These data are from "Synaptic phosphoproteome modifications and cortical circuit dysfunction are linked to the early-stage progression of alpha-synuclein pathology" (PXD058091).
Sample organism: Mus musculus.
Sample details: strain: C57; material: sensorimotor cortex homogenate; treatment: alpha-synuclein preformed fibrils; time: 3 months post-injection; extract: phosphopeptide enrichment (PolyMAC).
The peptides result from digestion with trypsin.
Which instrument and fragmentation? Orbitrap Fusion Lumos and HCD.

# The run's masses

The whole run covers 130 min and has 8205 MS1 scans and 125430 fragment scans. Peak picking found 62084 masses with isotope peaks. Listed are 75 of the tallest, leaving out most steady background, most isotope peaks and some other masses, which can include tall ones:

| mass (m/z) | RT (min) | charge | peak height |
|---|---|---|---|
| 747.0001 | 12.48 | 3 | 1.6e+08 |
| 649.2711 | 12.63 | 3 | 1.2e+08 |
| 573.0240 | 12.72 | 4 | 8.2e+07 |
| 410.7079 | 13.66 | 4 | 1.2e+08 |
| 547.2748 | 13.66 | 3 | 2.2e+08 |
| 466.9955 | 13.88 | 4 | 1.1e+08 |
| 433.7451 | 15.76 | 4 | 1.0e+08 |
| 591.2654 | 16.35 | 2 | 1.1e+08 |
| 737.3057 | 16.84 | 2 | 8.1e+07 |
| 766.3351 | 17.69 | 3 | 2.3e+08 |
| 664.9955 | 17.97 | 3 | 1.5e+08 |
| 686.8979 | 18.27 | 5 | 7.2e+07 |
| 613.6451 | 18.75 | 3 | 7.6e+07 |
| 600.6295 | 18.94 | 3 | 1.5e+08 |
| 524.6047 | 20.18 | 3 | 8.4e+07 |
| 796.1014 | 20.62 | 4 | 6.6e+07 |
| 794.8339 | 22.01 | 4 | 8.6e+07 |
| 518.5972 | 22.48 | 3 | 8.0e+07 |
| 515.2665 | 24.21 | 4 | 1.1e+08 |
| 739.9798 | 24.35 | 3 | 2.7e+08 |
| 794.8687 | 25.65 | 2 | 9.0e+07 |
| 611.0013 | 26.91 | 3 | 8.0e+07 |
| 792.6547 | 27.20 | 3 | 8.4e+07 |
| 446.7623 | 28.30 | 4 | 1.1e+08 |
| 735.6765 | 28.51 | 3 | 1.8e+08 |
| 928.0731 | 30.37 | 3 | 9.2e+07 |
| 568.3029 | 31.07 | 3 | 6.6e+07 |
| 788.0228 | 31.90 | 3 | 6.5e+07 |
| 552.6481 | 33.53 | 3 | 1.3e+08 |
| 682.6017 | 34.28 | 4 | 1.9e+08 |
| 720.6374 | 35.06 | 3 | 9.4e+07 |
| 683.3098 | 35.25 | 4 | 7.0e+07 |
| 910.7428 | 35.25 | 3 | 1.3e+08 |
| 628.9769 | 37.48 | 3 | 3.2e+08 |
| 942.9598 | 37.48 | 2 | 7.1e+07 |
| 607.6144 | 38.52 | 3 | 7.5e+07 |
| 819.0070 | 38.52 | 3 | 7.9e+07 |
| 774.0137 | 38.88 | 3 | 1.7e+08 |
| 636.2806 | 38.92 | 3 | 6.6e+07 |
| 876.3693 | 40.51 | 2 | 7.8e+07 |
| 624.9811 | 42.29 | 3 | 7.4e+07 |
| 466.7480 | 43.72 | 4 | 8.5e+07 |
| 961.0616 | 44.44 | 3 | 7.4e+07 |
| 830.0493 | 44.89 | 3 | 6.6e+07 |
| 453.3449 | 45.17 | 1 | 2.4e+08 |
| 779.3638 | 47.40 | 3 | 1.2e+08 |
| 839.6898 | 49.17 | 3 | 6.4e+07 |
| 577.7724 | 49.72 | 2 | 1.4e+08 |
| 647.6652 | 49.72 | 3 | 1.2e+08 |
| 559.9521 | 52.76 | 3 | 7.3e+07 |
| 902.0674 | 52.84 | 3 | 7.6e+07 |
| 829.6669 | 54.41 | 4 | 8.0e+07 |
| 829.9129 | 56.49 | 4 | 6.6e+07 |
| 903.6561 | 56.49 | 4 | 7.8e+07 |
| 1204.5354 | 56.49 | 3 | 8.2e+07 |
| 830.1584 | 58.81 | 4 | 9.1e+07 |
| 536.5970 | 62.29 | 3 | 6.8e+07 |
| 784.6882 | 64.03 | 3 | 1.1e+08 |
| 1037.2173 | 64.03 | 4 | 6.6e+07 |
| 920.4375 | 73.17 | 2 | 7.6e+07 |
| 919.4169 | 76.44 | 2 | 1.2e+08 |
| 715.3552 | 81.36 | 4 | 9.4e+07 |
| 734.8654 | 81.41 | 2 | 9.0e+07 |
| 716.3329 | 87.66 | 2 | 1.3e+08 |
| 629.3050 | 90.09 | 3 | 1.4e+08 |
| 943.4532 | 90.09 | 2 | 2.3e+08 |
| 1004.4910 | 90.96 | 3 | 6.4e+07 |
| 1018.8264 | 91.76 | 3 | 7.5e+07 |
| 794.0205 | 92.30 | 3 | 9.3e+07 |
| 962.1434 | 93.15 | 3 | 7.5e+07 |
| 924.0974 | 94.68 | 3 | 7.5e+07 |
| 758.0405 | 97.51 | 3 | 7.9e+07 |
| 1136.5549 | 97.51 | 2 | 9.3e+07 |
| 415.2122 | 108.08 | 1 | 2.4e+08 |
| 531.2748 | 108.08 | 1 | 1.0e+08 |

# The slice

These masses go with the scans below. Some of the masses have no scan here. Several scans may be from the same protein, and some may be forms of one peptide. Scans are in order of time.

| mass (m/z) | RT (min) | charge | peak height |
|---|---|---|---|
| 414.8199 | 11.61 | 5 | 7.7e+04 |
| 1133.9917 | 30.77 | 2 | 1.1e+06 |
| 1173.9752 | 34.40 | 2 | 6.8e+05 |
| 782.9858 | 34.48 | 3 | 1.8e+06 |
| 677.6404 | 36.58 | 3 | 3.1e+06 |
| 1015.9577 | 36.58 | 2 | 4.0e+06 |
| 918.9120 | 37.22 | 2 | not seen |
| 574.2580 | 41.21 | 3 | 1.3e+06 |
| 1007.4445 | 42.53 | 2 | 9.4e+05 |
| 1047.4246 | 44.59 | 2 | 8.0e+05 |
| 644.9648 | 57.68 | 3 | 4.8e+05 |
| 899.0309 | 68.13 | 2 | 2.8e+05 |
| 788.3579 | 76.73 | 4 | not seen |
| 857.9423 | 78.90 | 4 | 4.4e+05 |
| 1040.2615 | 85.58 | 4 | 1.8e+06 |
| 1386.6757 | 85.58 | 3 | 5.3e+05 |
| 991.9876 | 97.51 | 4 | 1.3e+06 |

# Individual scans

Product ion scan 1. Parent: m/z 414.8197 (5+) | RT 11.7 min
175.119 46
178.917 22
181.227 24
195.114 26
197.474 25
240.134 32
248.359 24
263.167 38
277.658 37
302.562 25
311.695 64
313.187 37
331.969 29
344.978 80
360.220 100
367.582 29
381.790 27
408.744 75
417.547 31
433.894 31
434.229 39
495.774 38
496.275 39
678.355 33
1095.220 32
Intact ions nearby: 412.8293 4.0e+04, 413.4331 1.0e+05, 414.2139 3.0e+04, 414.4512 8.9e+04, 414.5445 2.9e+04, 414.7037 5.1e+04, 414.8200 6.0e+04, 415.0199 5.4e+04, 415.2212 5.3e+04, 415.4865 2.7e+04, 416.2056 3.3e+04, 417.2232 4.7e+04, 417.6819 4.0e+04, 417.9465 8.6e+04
Matched peaks: -
Sequence: none found

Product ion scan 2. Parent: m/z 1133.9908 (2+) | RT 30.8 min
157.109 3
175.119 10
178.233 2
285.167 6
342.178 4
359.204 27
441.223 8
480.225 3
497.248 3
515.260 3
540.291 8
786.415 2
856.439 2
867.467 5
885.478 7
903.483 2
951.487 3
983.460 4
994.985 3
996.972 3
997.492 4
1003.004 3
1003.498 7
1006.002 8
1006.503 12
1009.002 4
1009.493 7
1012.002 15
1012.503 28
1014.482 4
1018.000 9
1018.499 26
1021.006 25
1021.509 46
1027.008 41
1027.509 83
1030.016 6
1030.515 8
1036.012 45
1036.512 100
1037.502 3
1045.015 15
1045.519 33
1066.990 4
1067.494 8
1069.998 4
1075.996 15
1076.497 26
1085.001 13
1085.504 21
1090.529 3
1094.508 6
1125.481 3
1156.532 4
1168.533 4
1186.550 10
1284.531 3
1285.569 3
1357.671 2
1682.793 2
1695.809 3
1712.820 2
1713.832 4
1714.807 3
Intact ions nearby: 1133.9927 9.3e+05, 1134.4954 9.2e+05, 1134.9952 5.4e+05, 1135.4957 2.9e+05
Matched peaks: 175.119 = y1; 359.204 = y3; 983.460 = y9; 285.167 = b2; 1284.531 = b11; 157.109 = y1-H2O; 342.178 = y3-NH3; 515.260 = y5-H3PO4; 786.415 = y8-H3PO4; 885.478 = y9-H3PO4; 441.223 = b4-H3PO4; 540.291 = b5-H3PO4; 856.439 = b8-H3PO4; 1186.550 = b11-H3PO4; 1085.001 = prec-H3PO4^2; 1125.481 = prec-NH3^2; 1085.504 = prec-H3PO4^2 iso1
Sequence: RQSS(+79.97)VTSQSQDVASLSS(+79.97)PSR
Estimated confidence: 0.40
Not ruled out: RQS(+79.97)SVTSQSQDVASLSS(+79.97)PSR [0.25]; RQSS(+79.97)VTSQSQDVASLS(+79.97)SPSR [0.05]

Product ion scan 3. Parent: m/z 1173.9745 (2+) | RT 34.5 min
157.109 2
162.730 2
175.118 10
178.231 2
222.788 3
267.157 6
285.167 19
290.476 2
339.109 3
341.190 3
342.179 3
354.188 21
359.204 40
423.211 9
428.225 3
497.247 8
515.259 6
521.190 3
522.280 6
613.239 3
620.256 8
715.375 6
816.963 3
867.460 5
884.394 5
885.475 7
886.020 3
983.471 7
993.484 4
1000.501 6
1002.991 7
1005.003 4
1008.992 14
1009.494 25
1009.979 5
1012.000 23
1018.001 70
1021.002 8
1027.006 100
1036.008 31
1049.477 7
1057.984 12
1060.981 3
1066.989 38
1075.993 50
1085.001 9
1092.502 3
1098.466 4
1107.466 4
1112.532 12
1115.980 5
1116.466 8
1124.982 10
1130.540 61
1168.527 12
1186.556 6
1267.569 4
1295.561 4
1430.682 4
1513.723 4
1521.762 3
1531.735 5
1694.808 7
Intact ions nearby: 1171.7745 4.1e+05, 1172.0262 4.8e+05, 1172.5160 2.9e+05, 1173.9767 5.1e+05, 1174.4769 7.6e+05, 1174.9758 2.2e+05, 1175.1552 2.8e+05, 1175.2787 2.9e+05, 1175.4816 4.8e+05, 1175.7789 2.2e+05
Matched peaks: 175.118 = y1; 359.204 = y3; 613.239 = y5; 884.394 = y8; 983.471 = y9; 1098.466 = y10; 285.167 = b2; 157.109 = y1-H2O; 341.190 = y3-H2O; 342.179 = y3-NH3; 428.225 = y4-H3PO4; 515.259 = y5-H3PO4; 715.375 = y7-H3PO4; 885.475 = y9-H3PO4; 1000.501 = y10-H3PO4; 1295.561 = y12-H2O; 1430.682 = y14-H3PO4; 1531.735 = y15-H3PO4; 267.157 = b2-H2O; 354.188 = b3-H3PO4; 521.190 = b4-H3PO4; 620.256 = b5-H3PO4; 1124.982 = prec-H3PO4^2
Sequence: RQS(+79.97)S(+79.97)VTSQSQDVASLSS(+79.97)PSR
Estimated confidence: 0.95

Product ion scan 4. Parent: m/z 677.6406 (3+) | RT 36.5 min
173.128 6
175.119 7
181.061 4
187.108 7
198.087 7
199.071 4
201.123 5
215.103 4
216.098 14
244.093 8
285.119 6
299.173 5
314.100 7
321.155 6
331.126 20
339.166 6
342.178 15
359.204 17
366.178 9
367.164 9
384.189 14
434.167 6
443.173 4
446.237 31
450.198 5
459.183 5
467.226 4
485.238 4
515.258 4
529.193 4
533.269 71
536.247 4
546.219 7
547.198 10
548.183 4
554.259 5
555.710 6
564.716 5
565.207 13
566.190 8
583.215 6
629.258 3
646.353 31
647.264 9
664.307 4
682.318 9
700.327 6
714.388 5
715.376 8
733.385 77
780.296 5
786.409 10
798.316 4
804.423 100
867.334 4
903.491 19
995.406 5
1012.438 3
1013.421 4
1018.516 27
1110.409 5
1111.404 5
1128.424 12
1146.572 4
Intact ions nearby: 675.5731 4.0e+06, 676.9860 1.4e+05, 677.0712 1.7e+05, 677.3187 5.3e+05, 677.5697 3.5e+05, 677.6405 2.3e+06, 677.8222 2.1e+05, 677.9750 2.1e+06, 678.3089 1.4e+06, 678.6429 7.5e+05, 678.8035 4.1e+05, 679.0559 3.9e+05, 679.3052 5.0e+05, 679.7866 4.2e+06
Matched peaks: 175.119 = y1; 359.204 = y3; 446.237 = y4; 533.269 = y5; 646.353 = y6; 733.385 = y7; 804.423 = y8; 903.491 = y9; 1018.516 = y10; 1146.572 = y11; 216.098 = b2; 583.215 = b5; 1128.424 = b10; 342.178 = y3-NH3; 515.258 = y5-H2O; 715.376 = y7-H2O; 786.409 = y8-H2O; 198.087 = b2-H2O; 199.071 = b2-NH3; 285.119 = b3-H3PO4; 384.189 = b4-H3PO4; 485.238 = b5-H3PO4; 565.207 = b5-H2O; 566.190 = b5-NH3; 700.327 = b7-H3PO4; 780.296 = b7-H2O; 867.334 = b8-H2O; 1110.409 = b10-H2O; 1111.404 = b10-NH3; 173.128 = int VT-CO; 187.108 = int DV-CO; 201.123 = int VT; 215.103 = int DV; 244.093 = int QD; 331.126 = int SQD; 459.183 = int QSQD
Sequence: QSS(+79.97)VTSQSQDVASLSSPSR
Estimated confidence: 0.95

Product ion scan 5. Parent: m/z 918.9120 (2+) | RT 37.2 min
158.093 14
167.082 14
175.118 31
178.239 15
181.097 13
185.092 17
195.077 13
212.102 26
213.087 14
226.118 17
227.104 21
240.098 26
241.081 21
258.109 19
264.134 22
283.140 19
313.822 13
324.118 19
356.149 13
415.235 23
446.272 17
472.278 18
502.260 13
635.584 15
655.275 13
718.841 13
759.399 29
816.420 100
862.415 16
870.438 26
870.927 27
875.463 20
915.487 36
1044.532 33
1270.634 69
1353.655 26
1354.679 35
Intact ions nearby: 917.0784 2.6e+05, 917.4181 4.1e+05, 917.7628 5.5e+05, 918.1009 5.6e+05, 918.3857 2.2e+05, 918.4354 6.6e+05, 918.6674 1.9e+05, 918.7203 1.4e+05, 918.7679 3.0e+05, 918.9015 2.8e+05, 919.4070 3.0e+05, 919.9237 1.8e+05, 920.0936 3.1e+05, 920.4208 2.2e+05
Matched peaks: 175.118 = y1; 446.272 = y4; 759.399 = y7; 816.420 = y8; 915.487 = y9; 1044.532 = y10; 1270.634 = y12; 258.109 = b3; 158.093 = y1-NH3; 1353.655 = y13-H3PO4; 240.098 = b3-H2O; 167.082 = int PS-H2O; 185.092 = int PS; 227.104 = int PE
Sequence: ADAQT(+79.97)PEEVGPSEASLR
Estimated confidence: 0.90

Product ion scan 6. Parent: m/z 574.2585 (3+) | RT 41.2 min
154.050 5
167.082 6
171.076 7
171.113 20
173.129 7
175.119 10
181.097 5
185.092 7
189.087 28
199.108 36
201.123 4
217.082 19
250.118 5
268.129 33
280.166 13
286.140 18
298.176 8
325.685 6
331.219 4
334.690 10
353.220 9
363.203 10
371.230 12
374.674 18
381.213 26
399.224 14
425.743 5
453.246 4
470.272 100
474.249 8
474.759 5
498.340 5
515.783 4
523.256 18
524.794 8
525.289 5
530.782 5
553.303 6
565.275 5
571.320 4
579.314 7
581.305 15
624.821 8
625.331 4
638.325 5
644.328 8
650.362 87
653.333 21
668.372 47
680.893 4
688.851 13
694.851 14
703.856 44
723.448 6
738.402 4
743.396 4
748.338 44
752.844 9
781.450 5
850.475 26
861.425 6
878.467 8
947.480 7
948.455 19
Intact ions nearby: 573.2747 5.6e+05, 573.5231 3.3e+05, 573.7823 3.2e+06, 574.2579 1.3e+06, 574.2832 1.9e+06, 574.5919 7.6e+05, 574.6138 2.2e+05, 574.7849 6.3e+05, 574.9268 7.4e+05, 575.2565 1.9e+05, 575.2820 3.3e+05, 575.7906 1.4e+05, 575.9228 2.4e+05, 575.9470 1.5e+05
Matched peaks: 175.119 = y1; 331.219 = y2; 752.844 = y13^2; 217.082 = b2; 861.425 = y7-NH3; 947.480 = y8-H3PO4; 530.782 = y9-H3PO4^2; 581.305 = y10-H3PO4^2; 624.821 = y11-H3PO4^2; 653.333 = y12-H3PO4^2; 703.856 = y13-H3PO4^2; 189.087 = a2
Sequence: SETGSTIS(+79.97)MSSLERR
Estimated confidence: 0.80
Not ruled out: SETGST(+79.97)ISMSSLERR [0.05]; SETGSTISMSS(+79.97)LERR [0.05]; SETGSTISMS(+79.97)SLERR [0.05]

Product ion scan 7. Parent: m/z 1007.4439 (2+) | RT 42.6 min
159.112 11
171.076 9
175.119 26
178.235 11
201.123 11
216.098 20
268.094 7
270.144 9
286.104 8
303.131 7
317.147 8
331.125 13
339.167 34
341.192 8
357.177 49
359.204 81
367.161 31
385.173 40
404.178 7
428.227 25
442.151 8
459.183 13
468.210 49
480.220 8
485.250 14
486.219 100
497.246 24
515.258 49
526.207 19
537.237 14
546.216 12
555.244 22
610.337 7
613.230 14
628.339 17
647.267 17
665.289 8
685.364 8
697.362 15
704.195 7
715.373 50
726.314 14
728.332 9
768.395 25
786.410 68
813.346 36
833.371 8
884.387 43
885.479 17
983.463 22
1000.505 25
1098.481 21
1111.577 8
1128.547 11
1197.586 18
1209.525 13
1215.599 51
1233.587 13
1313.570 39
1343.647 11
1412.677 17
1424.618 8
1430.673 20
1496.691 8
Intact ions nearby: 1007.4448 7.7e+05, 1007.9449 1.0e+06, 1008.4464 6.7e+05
Relative to scan 3, this peptide measures about 333.06 Da lighter. Shared peaks include scan 3's y1, y3, y5, y8, y9 and y10.
Matched peaks: 175.119 = y1; 359.204 = y3; 526.207 = y4; 613.230 = y5; 726.314 = y6; 813.346 = y7; 884.387 = y8; 983.463 = y9; 1098.481 = y10; 1313.570 = y12; 286.104 = b3; 385.173 = b4; 486.219 = b5; 341.192 = y3-H2O; 428.227 = y4-H3PO4; 515.258 = y5-H3PO4; 628.339 = y6-H3PO4; 715.373 = y7-H3PO4; 786.410 = y8-H3PO4; 885.479 = y9-H3PO4; 1000.505 = y10-H3PO4; 1128.547 = y11-H3PO4; 1209.525 = y11-NH3; 1215.599 = y12-H3PO4; 1343.647 = y13-H3PO4; 1424.618 = y13-NH3; 1430.673 = y14-H3PO4; 268.094 = b3-H2O; 367.161 = b4-H2O; 468.210 = b5-H2O; 555.244 = b6-H2O; 171.076 = a2; 357.177 = a4; 201.123 = int VT; 216.098 = int SQ; 303.131 = int SQS; 317.147 = int TSQ; 331.125 = int SQD; 404.178 = int TSQS; 459.183 = int QSQD
Sequence: (-17.03)-QSSVTSQSQDVASLSS(+79.97)PSR
Estimated confidence: 0.95

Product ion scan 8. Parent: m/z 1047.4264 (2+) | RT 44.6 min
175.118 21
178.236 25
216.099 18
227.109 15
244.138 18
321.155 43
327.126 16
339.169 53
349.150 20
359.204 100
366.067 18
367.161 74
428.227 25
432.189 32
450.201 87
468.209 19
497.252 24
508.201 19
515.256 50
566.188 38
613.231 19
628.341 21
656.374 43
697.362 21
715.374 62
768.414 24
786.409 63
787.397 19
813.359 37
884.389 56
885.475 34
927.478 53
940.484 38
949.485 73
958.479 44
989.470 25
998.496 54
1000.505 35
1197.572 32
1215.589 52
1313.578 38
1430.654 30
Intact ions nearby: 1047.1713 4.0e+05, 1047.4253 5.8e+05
Relative to scan 7, this peptide measures about 79.96 Da heavier. The peaks in common include scan 7's y1, y3, y5, y7, y8 and y12. Moved by the same mass: scan 7's b3 to 366.067, b5 to 566.188.
Matched peaks: 175.118 = y1; 359.204 = y3; 613.231 = y5; 813.359 = y7; 884.389 = y8; 1313.578 = y12; 366.067 = b3; 566.188 = b5; 244.138 = y2-H2O; 428.227 = y4-H3PO4; 508.201 = y4-H2O; 515.256 = y5-H3PO4; 628.341 = y6-H3PO4; 715.374 = y7-H3PO4; 786.409 = y8-H3PO4; 885.475 = y9-H3PO4; 1000.505 = y10-H3PO4; 1215.589 = y12-H3PO4; 367.161 = b4-H3PO4; 468.209 = b5-H3PO4; 216.099 = int SQ
Sequence: (-17.03)-QSS(+79.97)VTSQSQDVASLSS(+79.97)PSR
Estimated confidence: 0.60
Not ruled out: (-17.03)-QS(+79.97)SVTSQSQDVASLSS(+79.97)PSR [0.25]; (-17.03)-QSSVT(+79.97)SQSQDVASLSS(+79.97)PSR [0.10]

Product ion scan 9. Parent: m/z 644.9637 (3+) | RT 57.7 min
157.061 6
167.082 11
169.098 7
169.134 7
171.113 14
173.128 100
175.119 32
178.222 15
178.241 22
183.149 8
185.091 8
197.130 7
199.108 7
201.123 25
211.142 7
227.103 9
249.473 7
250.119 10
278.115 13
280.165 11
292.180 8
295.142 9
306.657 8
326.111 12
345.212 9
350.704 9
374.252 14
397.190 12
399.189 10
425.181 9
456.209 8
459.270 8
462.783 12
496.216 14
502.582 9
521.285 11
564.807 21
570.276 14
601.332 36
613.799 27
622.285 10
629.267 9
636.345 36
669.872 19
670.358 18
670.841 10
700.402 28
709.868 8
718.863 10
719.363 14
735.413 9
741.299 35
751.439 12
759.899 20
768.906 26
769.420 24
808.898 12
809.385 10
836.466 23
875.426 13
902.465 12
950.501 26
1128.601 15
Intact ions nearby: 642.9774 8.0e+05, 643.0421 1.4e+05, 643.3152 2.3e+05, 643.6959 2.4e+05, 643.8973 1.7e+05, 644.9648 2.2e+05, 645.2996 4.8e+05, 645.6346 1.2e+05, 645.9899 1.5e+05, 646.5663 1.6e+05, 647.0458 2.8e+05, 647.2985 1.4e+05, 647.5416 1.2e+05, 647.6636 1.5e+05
Matched peaks: 175.119 = y1; 601.332 = y5; 570.276 = y10^2; 613.799 = y11^2; 718.863 = y13^2; 201.123 = b2; 670.358 = y6-H3PO4; 769.420 = y7-H3PO4; 521.285 = y10-H3PO4^2; 1128.601 = y11-H3PO4; 564.807 = y11-H3PO4^2; 669.872 = y13-H3PO4^2; 399.189 = b4-H3PO4; 173.128 = a2; 719.363 = y13^2 iso1
Sequence: SLES(+79.97)PLSSGKVS(+79.97)PESIR
Estimated confidence: 0.98

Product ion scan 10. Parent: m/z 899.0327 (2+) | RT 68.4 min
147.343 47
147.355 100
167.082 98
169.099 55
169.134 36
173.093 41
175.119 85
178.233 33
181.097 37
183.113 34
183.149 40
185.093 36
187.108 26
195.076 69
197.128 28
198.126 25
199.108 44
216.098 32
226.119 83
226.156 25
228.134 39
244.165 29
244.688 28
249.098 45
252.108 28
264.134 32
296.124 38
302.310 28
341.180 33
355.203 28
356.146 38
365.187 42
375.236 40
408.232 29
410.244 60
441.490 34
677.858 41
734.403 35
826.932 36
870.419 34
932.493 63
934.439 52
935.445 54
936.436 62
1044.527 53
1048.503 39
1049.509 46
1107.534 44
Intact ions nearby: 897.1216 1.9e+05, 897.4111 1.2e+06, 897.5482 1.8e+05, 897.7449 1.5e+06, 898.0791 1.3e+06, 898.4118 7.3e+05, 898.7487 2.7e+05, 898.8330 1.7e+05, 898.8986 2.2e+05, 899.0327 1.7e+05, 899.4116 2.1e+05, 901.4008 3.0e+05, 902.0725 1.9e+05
Matched peaks: -
Sequence: not identified

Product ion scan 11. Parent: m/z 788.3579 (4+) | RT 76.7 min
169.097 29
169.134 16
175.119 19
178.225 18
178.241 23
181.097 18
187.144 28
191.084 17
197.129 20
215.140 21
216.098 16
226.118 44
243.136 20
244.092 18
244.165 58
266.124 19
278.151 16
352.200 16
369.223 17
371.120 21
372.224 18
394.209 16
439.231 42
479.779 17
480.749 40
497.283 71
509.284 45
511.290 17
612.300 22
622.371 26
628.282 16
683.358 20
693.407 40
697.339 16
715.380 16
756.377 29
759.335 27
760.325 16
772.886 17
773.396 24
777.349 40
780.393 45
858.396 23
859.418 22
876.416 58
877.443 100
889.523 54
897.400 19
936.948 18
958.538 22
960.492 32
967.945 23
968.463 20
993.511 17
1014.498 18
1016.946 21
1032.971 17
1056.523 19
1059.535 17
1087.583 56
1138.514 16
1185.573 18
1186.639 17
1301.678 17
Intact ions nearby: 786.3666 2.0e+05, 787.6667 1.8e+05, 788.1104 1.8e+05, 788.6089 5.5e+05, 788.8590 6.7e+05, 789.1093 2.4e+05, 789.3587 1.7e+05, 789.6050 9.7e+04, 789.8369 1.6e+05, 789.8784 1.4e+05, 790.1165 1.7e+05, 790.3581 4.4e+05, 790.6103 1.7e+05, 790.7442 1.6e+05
Matched peaks: 244.165 = y2; 372.224 = y3; 509.284 = y4; 622.371 = y5; 693.407 = y6; 889.523 = y8; 1056.523 = y9; 1185.573 = y10; 1016.946 = y18^2; 215.140 = b2; 777.349 = b7; 876.416 = b8; 958.538 = y9-H3PO4; 479.779 = y9-H3PO4^2; 1087.583 = y10-H3PO4; 1301.678 = y12-H3PO4; 715.380 = y13-H3PO4^2; 772.886 = y14-H3PO4^2; 967.945 = y18-H3PO4^2; 197.129 = b2-H2O; 759.335 = b7-H2O; 760.325 = b7-NH3; 858.396 = b8-H2O; 187.144 = a2; 216.098 = int TN; 226.118 = int QP; 243.136 = int LE; 244.092 = int DQ; 266.124 = int HQ
Sequence: LTESMTNVLEGDSMDQDVES(+79.97)PVAIHQPK
Estimated confidence: 0.99

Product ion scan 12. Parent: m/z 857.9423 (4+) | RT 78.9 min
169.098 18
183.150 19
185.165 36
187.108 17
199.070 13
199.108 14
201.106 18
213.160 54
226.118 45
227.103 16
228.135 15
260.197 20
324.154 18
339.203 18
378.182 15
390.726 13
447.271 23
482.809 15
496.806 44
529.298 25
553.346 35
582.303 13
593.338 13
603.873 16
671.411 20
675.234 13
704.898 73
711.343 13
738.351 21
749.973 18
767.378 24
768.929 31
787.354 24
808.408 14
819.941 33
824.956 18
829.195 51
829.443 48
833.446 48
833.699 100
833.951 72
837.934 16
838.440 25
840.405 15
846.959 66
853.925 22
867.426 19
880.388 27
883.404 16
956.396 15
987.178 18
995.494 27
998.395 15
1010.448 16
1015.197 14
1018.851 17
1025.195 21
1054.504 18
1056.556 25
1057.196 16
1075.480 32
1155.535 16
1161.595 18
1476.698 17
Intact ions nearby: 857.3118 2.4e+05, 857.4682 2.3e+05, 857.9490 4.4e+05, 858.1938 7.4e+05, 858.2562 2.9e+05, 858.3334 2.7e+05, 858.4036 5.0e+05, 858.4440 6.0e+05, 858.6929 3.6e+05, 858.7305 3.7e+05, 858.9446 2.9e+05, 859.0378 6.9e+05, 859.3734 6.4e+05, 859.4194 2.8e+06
Matched peaks: 260.197 = y2; 671.411 = y6; 819.941 = y14^2; 390.726 = b7^2; 447.271 = b8^2; 496.806 = b9^2; 553.346 = b10^2; 603.873 = b11^2; 704.898 = b13^2; 768.929 = b14^2; 1057.196 = b28^3; 846.959 = b16-H3PO4^2; 1476.698 = b26-NH3^2; 833.446 = prec-H3PO4^4; 833.699 = prec-H3PO4^4 iso1; 833.951 = prec-H3PO4^4 iso2
Sequence: RRPTPATLVLTSDQSS(+79.97)PEIDEDRIPNSLLK
Estimated confidence: 0.75
Not ruled out: RRPTPATLVLTSDQS(+79.97)SPEIDEDRIPNSLLK [0.10]

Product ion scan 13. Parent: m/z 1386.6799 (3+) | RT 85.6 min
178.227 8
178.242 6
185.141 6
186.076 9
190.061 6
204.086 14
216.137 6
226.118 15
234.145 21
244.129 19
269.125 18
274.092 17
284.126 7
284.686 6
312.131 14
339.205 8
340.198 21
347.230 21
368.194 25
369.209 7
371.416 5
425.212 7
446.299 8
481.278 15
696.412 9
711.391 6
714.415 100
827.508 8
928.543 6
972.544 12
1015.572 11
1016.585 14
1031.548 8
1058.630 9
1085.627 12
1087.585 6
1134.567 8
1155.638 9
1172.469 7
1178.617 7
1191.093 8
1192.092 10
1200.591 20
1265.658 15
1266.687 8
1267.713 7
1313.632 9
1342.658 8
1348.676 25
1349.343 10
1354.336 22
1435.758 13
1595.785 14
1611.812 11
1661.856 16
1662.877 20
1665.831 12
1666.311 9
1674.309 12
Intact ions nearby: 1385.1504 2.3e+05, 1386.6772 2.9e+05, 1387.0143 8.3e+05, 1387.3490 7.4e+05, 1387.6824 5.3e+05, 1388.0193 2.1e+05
Matched peaks: 234.145 = y2; 347.230 = y3; 446.299 = y4; 714.415 = y7; 827.508 = y8; 928.543 = y9; 1015.572 = y10; 1265.658 = y12; 1435.758 = y14; 1661.856 = y16; 1031.548 = y20^2; 244.129 = b3; 972.544 = b10; 1085.627 = b11; 696.412 = y7-H2O; 1666.311 = y31-H3PO4^2; 226.118 = b3-H2O; 339.205 = b4-H2O; 711.391 = b8-H2O; 1267.713 = b13-H3PO4; 1348.676 = b13-NH3; 1611.812 = b16-H3PO4; 216.137 = a3; 269.125 = int PGN; 368.194 = int PGNV; 369.209 = int TLPG; 481.278 = int PGNVI
Sequence: AATITGTLSRIS(+79.97)LNDDEEEKGTNPEGLSYSTLPGNVISK
Estimated confidence: 0.80

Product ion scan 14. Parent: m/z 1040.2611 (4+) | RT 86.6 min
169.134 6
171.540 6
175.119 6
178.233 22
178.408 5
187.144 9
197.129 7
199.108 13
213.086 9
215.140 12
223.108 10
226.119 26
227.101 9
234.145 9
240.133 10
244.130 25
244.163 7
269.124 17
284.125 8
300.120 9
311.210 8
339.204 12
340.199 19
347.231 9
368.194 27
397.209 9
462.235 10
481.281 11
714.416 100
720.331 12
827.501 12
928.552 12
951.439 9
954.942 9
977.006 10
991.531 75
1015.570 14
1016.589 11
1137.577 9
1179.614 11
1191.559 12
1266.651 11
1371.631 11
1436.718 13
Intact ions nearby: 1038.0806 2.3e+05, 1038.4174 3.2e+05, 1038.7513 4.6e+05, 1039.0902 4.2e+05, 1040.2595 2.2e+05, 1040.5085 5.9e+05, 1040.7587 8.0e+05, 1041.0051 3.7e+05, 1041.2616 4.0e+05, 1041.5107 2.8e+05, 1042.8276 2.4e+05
Matched peaks: 234.145 = y2; 347.231 = y3; 714.416 = y7; 827.501 = y8; 928.552 = y9; 1015.570 = y10; 244.130 = b3; 215.140 = y4-NH3^2; 1191.559 = y22-H2O^2; 226.119 = b3-H2O; 339.204 = b4-H2O; 269.124 = int PGN; 284.125 = int PEG; 368.194 = int PGNV; 397.209 = int PEGL; 481.281 = int PGNVI
Sequence: AATITGTLSRISLNDDEEEKGTNPEGLS(+79.97)YSTLPGNVISK
Estimated confidence: 0.15
Not ruled out: AATITGTLSRIS(+79.97)LNDDEEEKGTNPEGLSYSTLPGNVISK [0.15]; AATITGTLS(+79.97)RISLNDDEEEKGTNPEGLSYSTLPGNVISK [0.10]; AATITGTLSRISLNDDEEEKGT(+79.97)NPEGLSYSTLPGNVISK [0.05]

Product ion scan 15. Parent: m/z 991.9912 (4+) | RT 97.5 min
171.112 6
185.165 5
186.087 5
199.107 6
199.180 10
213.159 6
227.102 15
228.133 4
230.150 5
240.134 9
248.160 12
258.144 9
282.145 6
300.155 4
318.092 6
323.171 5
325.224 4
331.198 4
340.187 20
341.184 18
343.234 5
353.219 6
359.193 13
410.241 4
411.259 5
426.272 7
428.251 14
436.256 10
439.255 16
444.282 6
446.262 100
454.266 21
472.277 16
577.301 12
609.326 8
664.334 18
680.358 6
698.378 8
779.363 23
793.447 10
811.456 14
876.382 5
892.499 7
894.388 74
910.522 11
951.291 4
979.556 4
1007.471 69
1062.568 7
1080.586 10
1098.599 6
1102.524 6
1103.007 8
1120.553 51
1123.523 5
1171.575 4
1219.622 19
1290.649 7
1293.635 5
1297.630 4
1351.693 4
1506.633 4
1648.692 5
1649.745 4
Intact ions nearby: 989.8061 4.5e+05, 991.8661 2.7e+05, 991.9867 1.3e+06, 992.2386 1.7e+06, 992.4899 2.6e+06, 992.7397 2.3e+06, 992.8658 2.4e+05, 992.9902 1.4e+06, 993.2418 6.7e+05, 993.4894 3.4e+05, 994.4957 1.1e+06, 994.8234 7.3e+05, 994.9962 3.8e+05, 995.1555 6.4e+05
Matched peaks: 248.160 = y2; 446.262 = y4; 577.301 = y5; 664.334 = y6; 779.363 = y7; 894.388 = y8; 1007.471 = y9; 1120.553 = y10; 1219.622 = y11; 1290.649 = y12; 171.112 = b2; 258.144 = b3; 472.277 = b5; 698.378 = b7; 811.456 = b8; 910.522 = b9; 1098.599 = b11; 331.198 = y3-H2O; 428.251 = y4-H2O; 876.382 = y8-H2O; 240.134 = b3-H2O; 353.219 = b4-H2O; 454.266 = b5-H2O; 680.358 = b7-H2O; 793.447 = b8-H2O; 979.556 = b10-H2O; 1080.586 = b11-H2O; 230.150 = a3; 444.282 = a5; 185.165 = int IV-CO; 186.087 = int NA; 199.107 = int TP; 213.159 = int IV; 227.102 = int PE; 228.133 = int LN; 282.145 = int PTT-H2O; 300.155 = int PTT; 318.092 = int DDS; 340.187 = int PEI; 359.193 = int GSLT; 439.255 = int PEIV
Sequence: LGSLTPEIVSTPSS(+79.97)PEEEDKSILNAAVLIDDSMPTTK
Estimated confidence: 0.65
Not ruled out: LGSLTPEIVSTPS(+79.97)SPEEEDKSILNAAVLIDDSMPTTK [0.15]; LGSLTPEIVSTPSSPEEEDKS(+79.97)ILNAAVLIDDSMPTTK [0.10]

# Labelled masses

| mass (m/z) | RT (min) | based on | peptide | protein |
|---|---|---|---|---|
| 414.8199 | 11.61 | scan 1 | unknown | - |
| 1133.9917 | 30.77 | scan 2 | RQSS(+79.97)VTSQSQDVASLSS(+79.97)PSR (only a guess) | Atp2b2, if the peptide is right |
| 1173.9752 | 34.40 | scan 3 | RQS(+79.97)S(+79.97)VTSQSQDVASLSS(+79.97)PSR | Atp2b2 |
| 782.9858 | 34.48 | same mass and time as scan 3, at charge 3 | RQS(+79.97)S(+79.97)VTSQSQDVASLSS(+79.97)PSR | Atp2b2 |
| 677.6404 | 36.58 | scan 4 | QSS(+79.97)VTSQSQDVASLSSPSR | Atp2b2 |
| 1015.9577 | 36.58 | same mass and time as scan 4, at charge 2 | QSS(+79.97)VTSQSQDVASLSSPSR | Atp2b2 |
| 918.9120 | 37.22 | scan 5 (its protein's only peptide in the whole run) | ADAQT(+79.97)PEEVGPSEASLR | Vma22 (rests on one peptide) |
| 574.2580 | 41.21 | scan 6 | SETGSTIS(+79.97)MSSLERR (site uncertain) | Adgrb3 |
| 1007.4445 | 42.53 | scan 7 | (-17.03)-QSSVTSQSQDVASLSS(+79.97)PSR | Atp2b2 |
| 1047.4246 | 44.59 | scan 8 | (-17.03)-QSS(+79.97)VTSQSQDVASLSS(+79.97)PSR (site uncertain) | Atp2b2 |
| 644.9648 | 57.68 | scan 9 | SLES(+79.97)PLSSGKVS(+79.97)PESIR | Igsf9b |
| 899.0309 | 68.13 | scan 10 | unknown | - |
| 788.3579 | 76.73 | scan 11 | LTESMTNVLEGDSMDQDVES(+79.97)PVAIHQPK | Kcnj6 |
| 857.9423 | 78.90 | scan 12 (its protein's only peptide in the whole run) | RRPTPATLVLTSDQSS(+79.97)PEIDEDRIPNSLLK (site uncertain) | Ppp1r1a (rests on one peptide) |
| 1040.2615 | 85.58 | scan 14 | AATITGTLSRISLNDDEEEKGTNPEGLS(+79.97)YSTLPGNVISK (only a guess) | Adgrb3, if the peptide is right |
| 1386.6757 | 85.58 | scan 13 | AATITGTLSRIS(+79.97)LNDDEEEKGTNPEGLSYSTLPGNVISK (uncertain) | Adgrb3, if the peptide is right |
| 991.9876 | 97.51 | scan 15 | LGSLTPEIVSTPSS(+79.97)PEEEDKSILNAAVLIDDSMPTTK (site uncertain) | Ubxn2b |

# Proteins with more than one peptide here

- Scans 3, 4, 7 and 8: 2 peptides of Calcium-transporting ATPase (Atp2b2, S4R1C4). These scans cover residues 1114-1133 of its 1154 residues. Scan 2 may belong here too.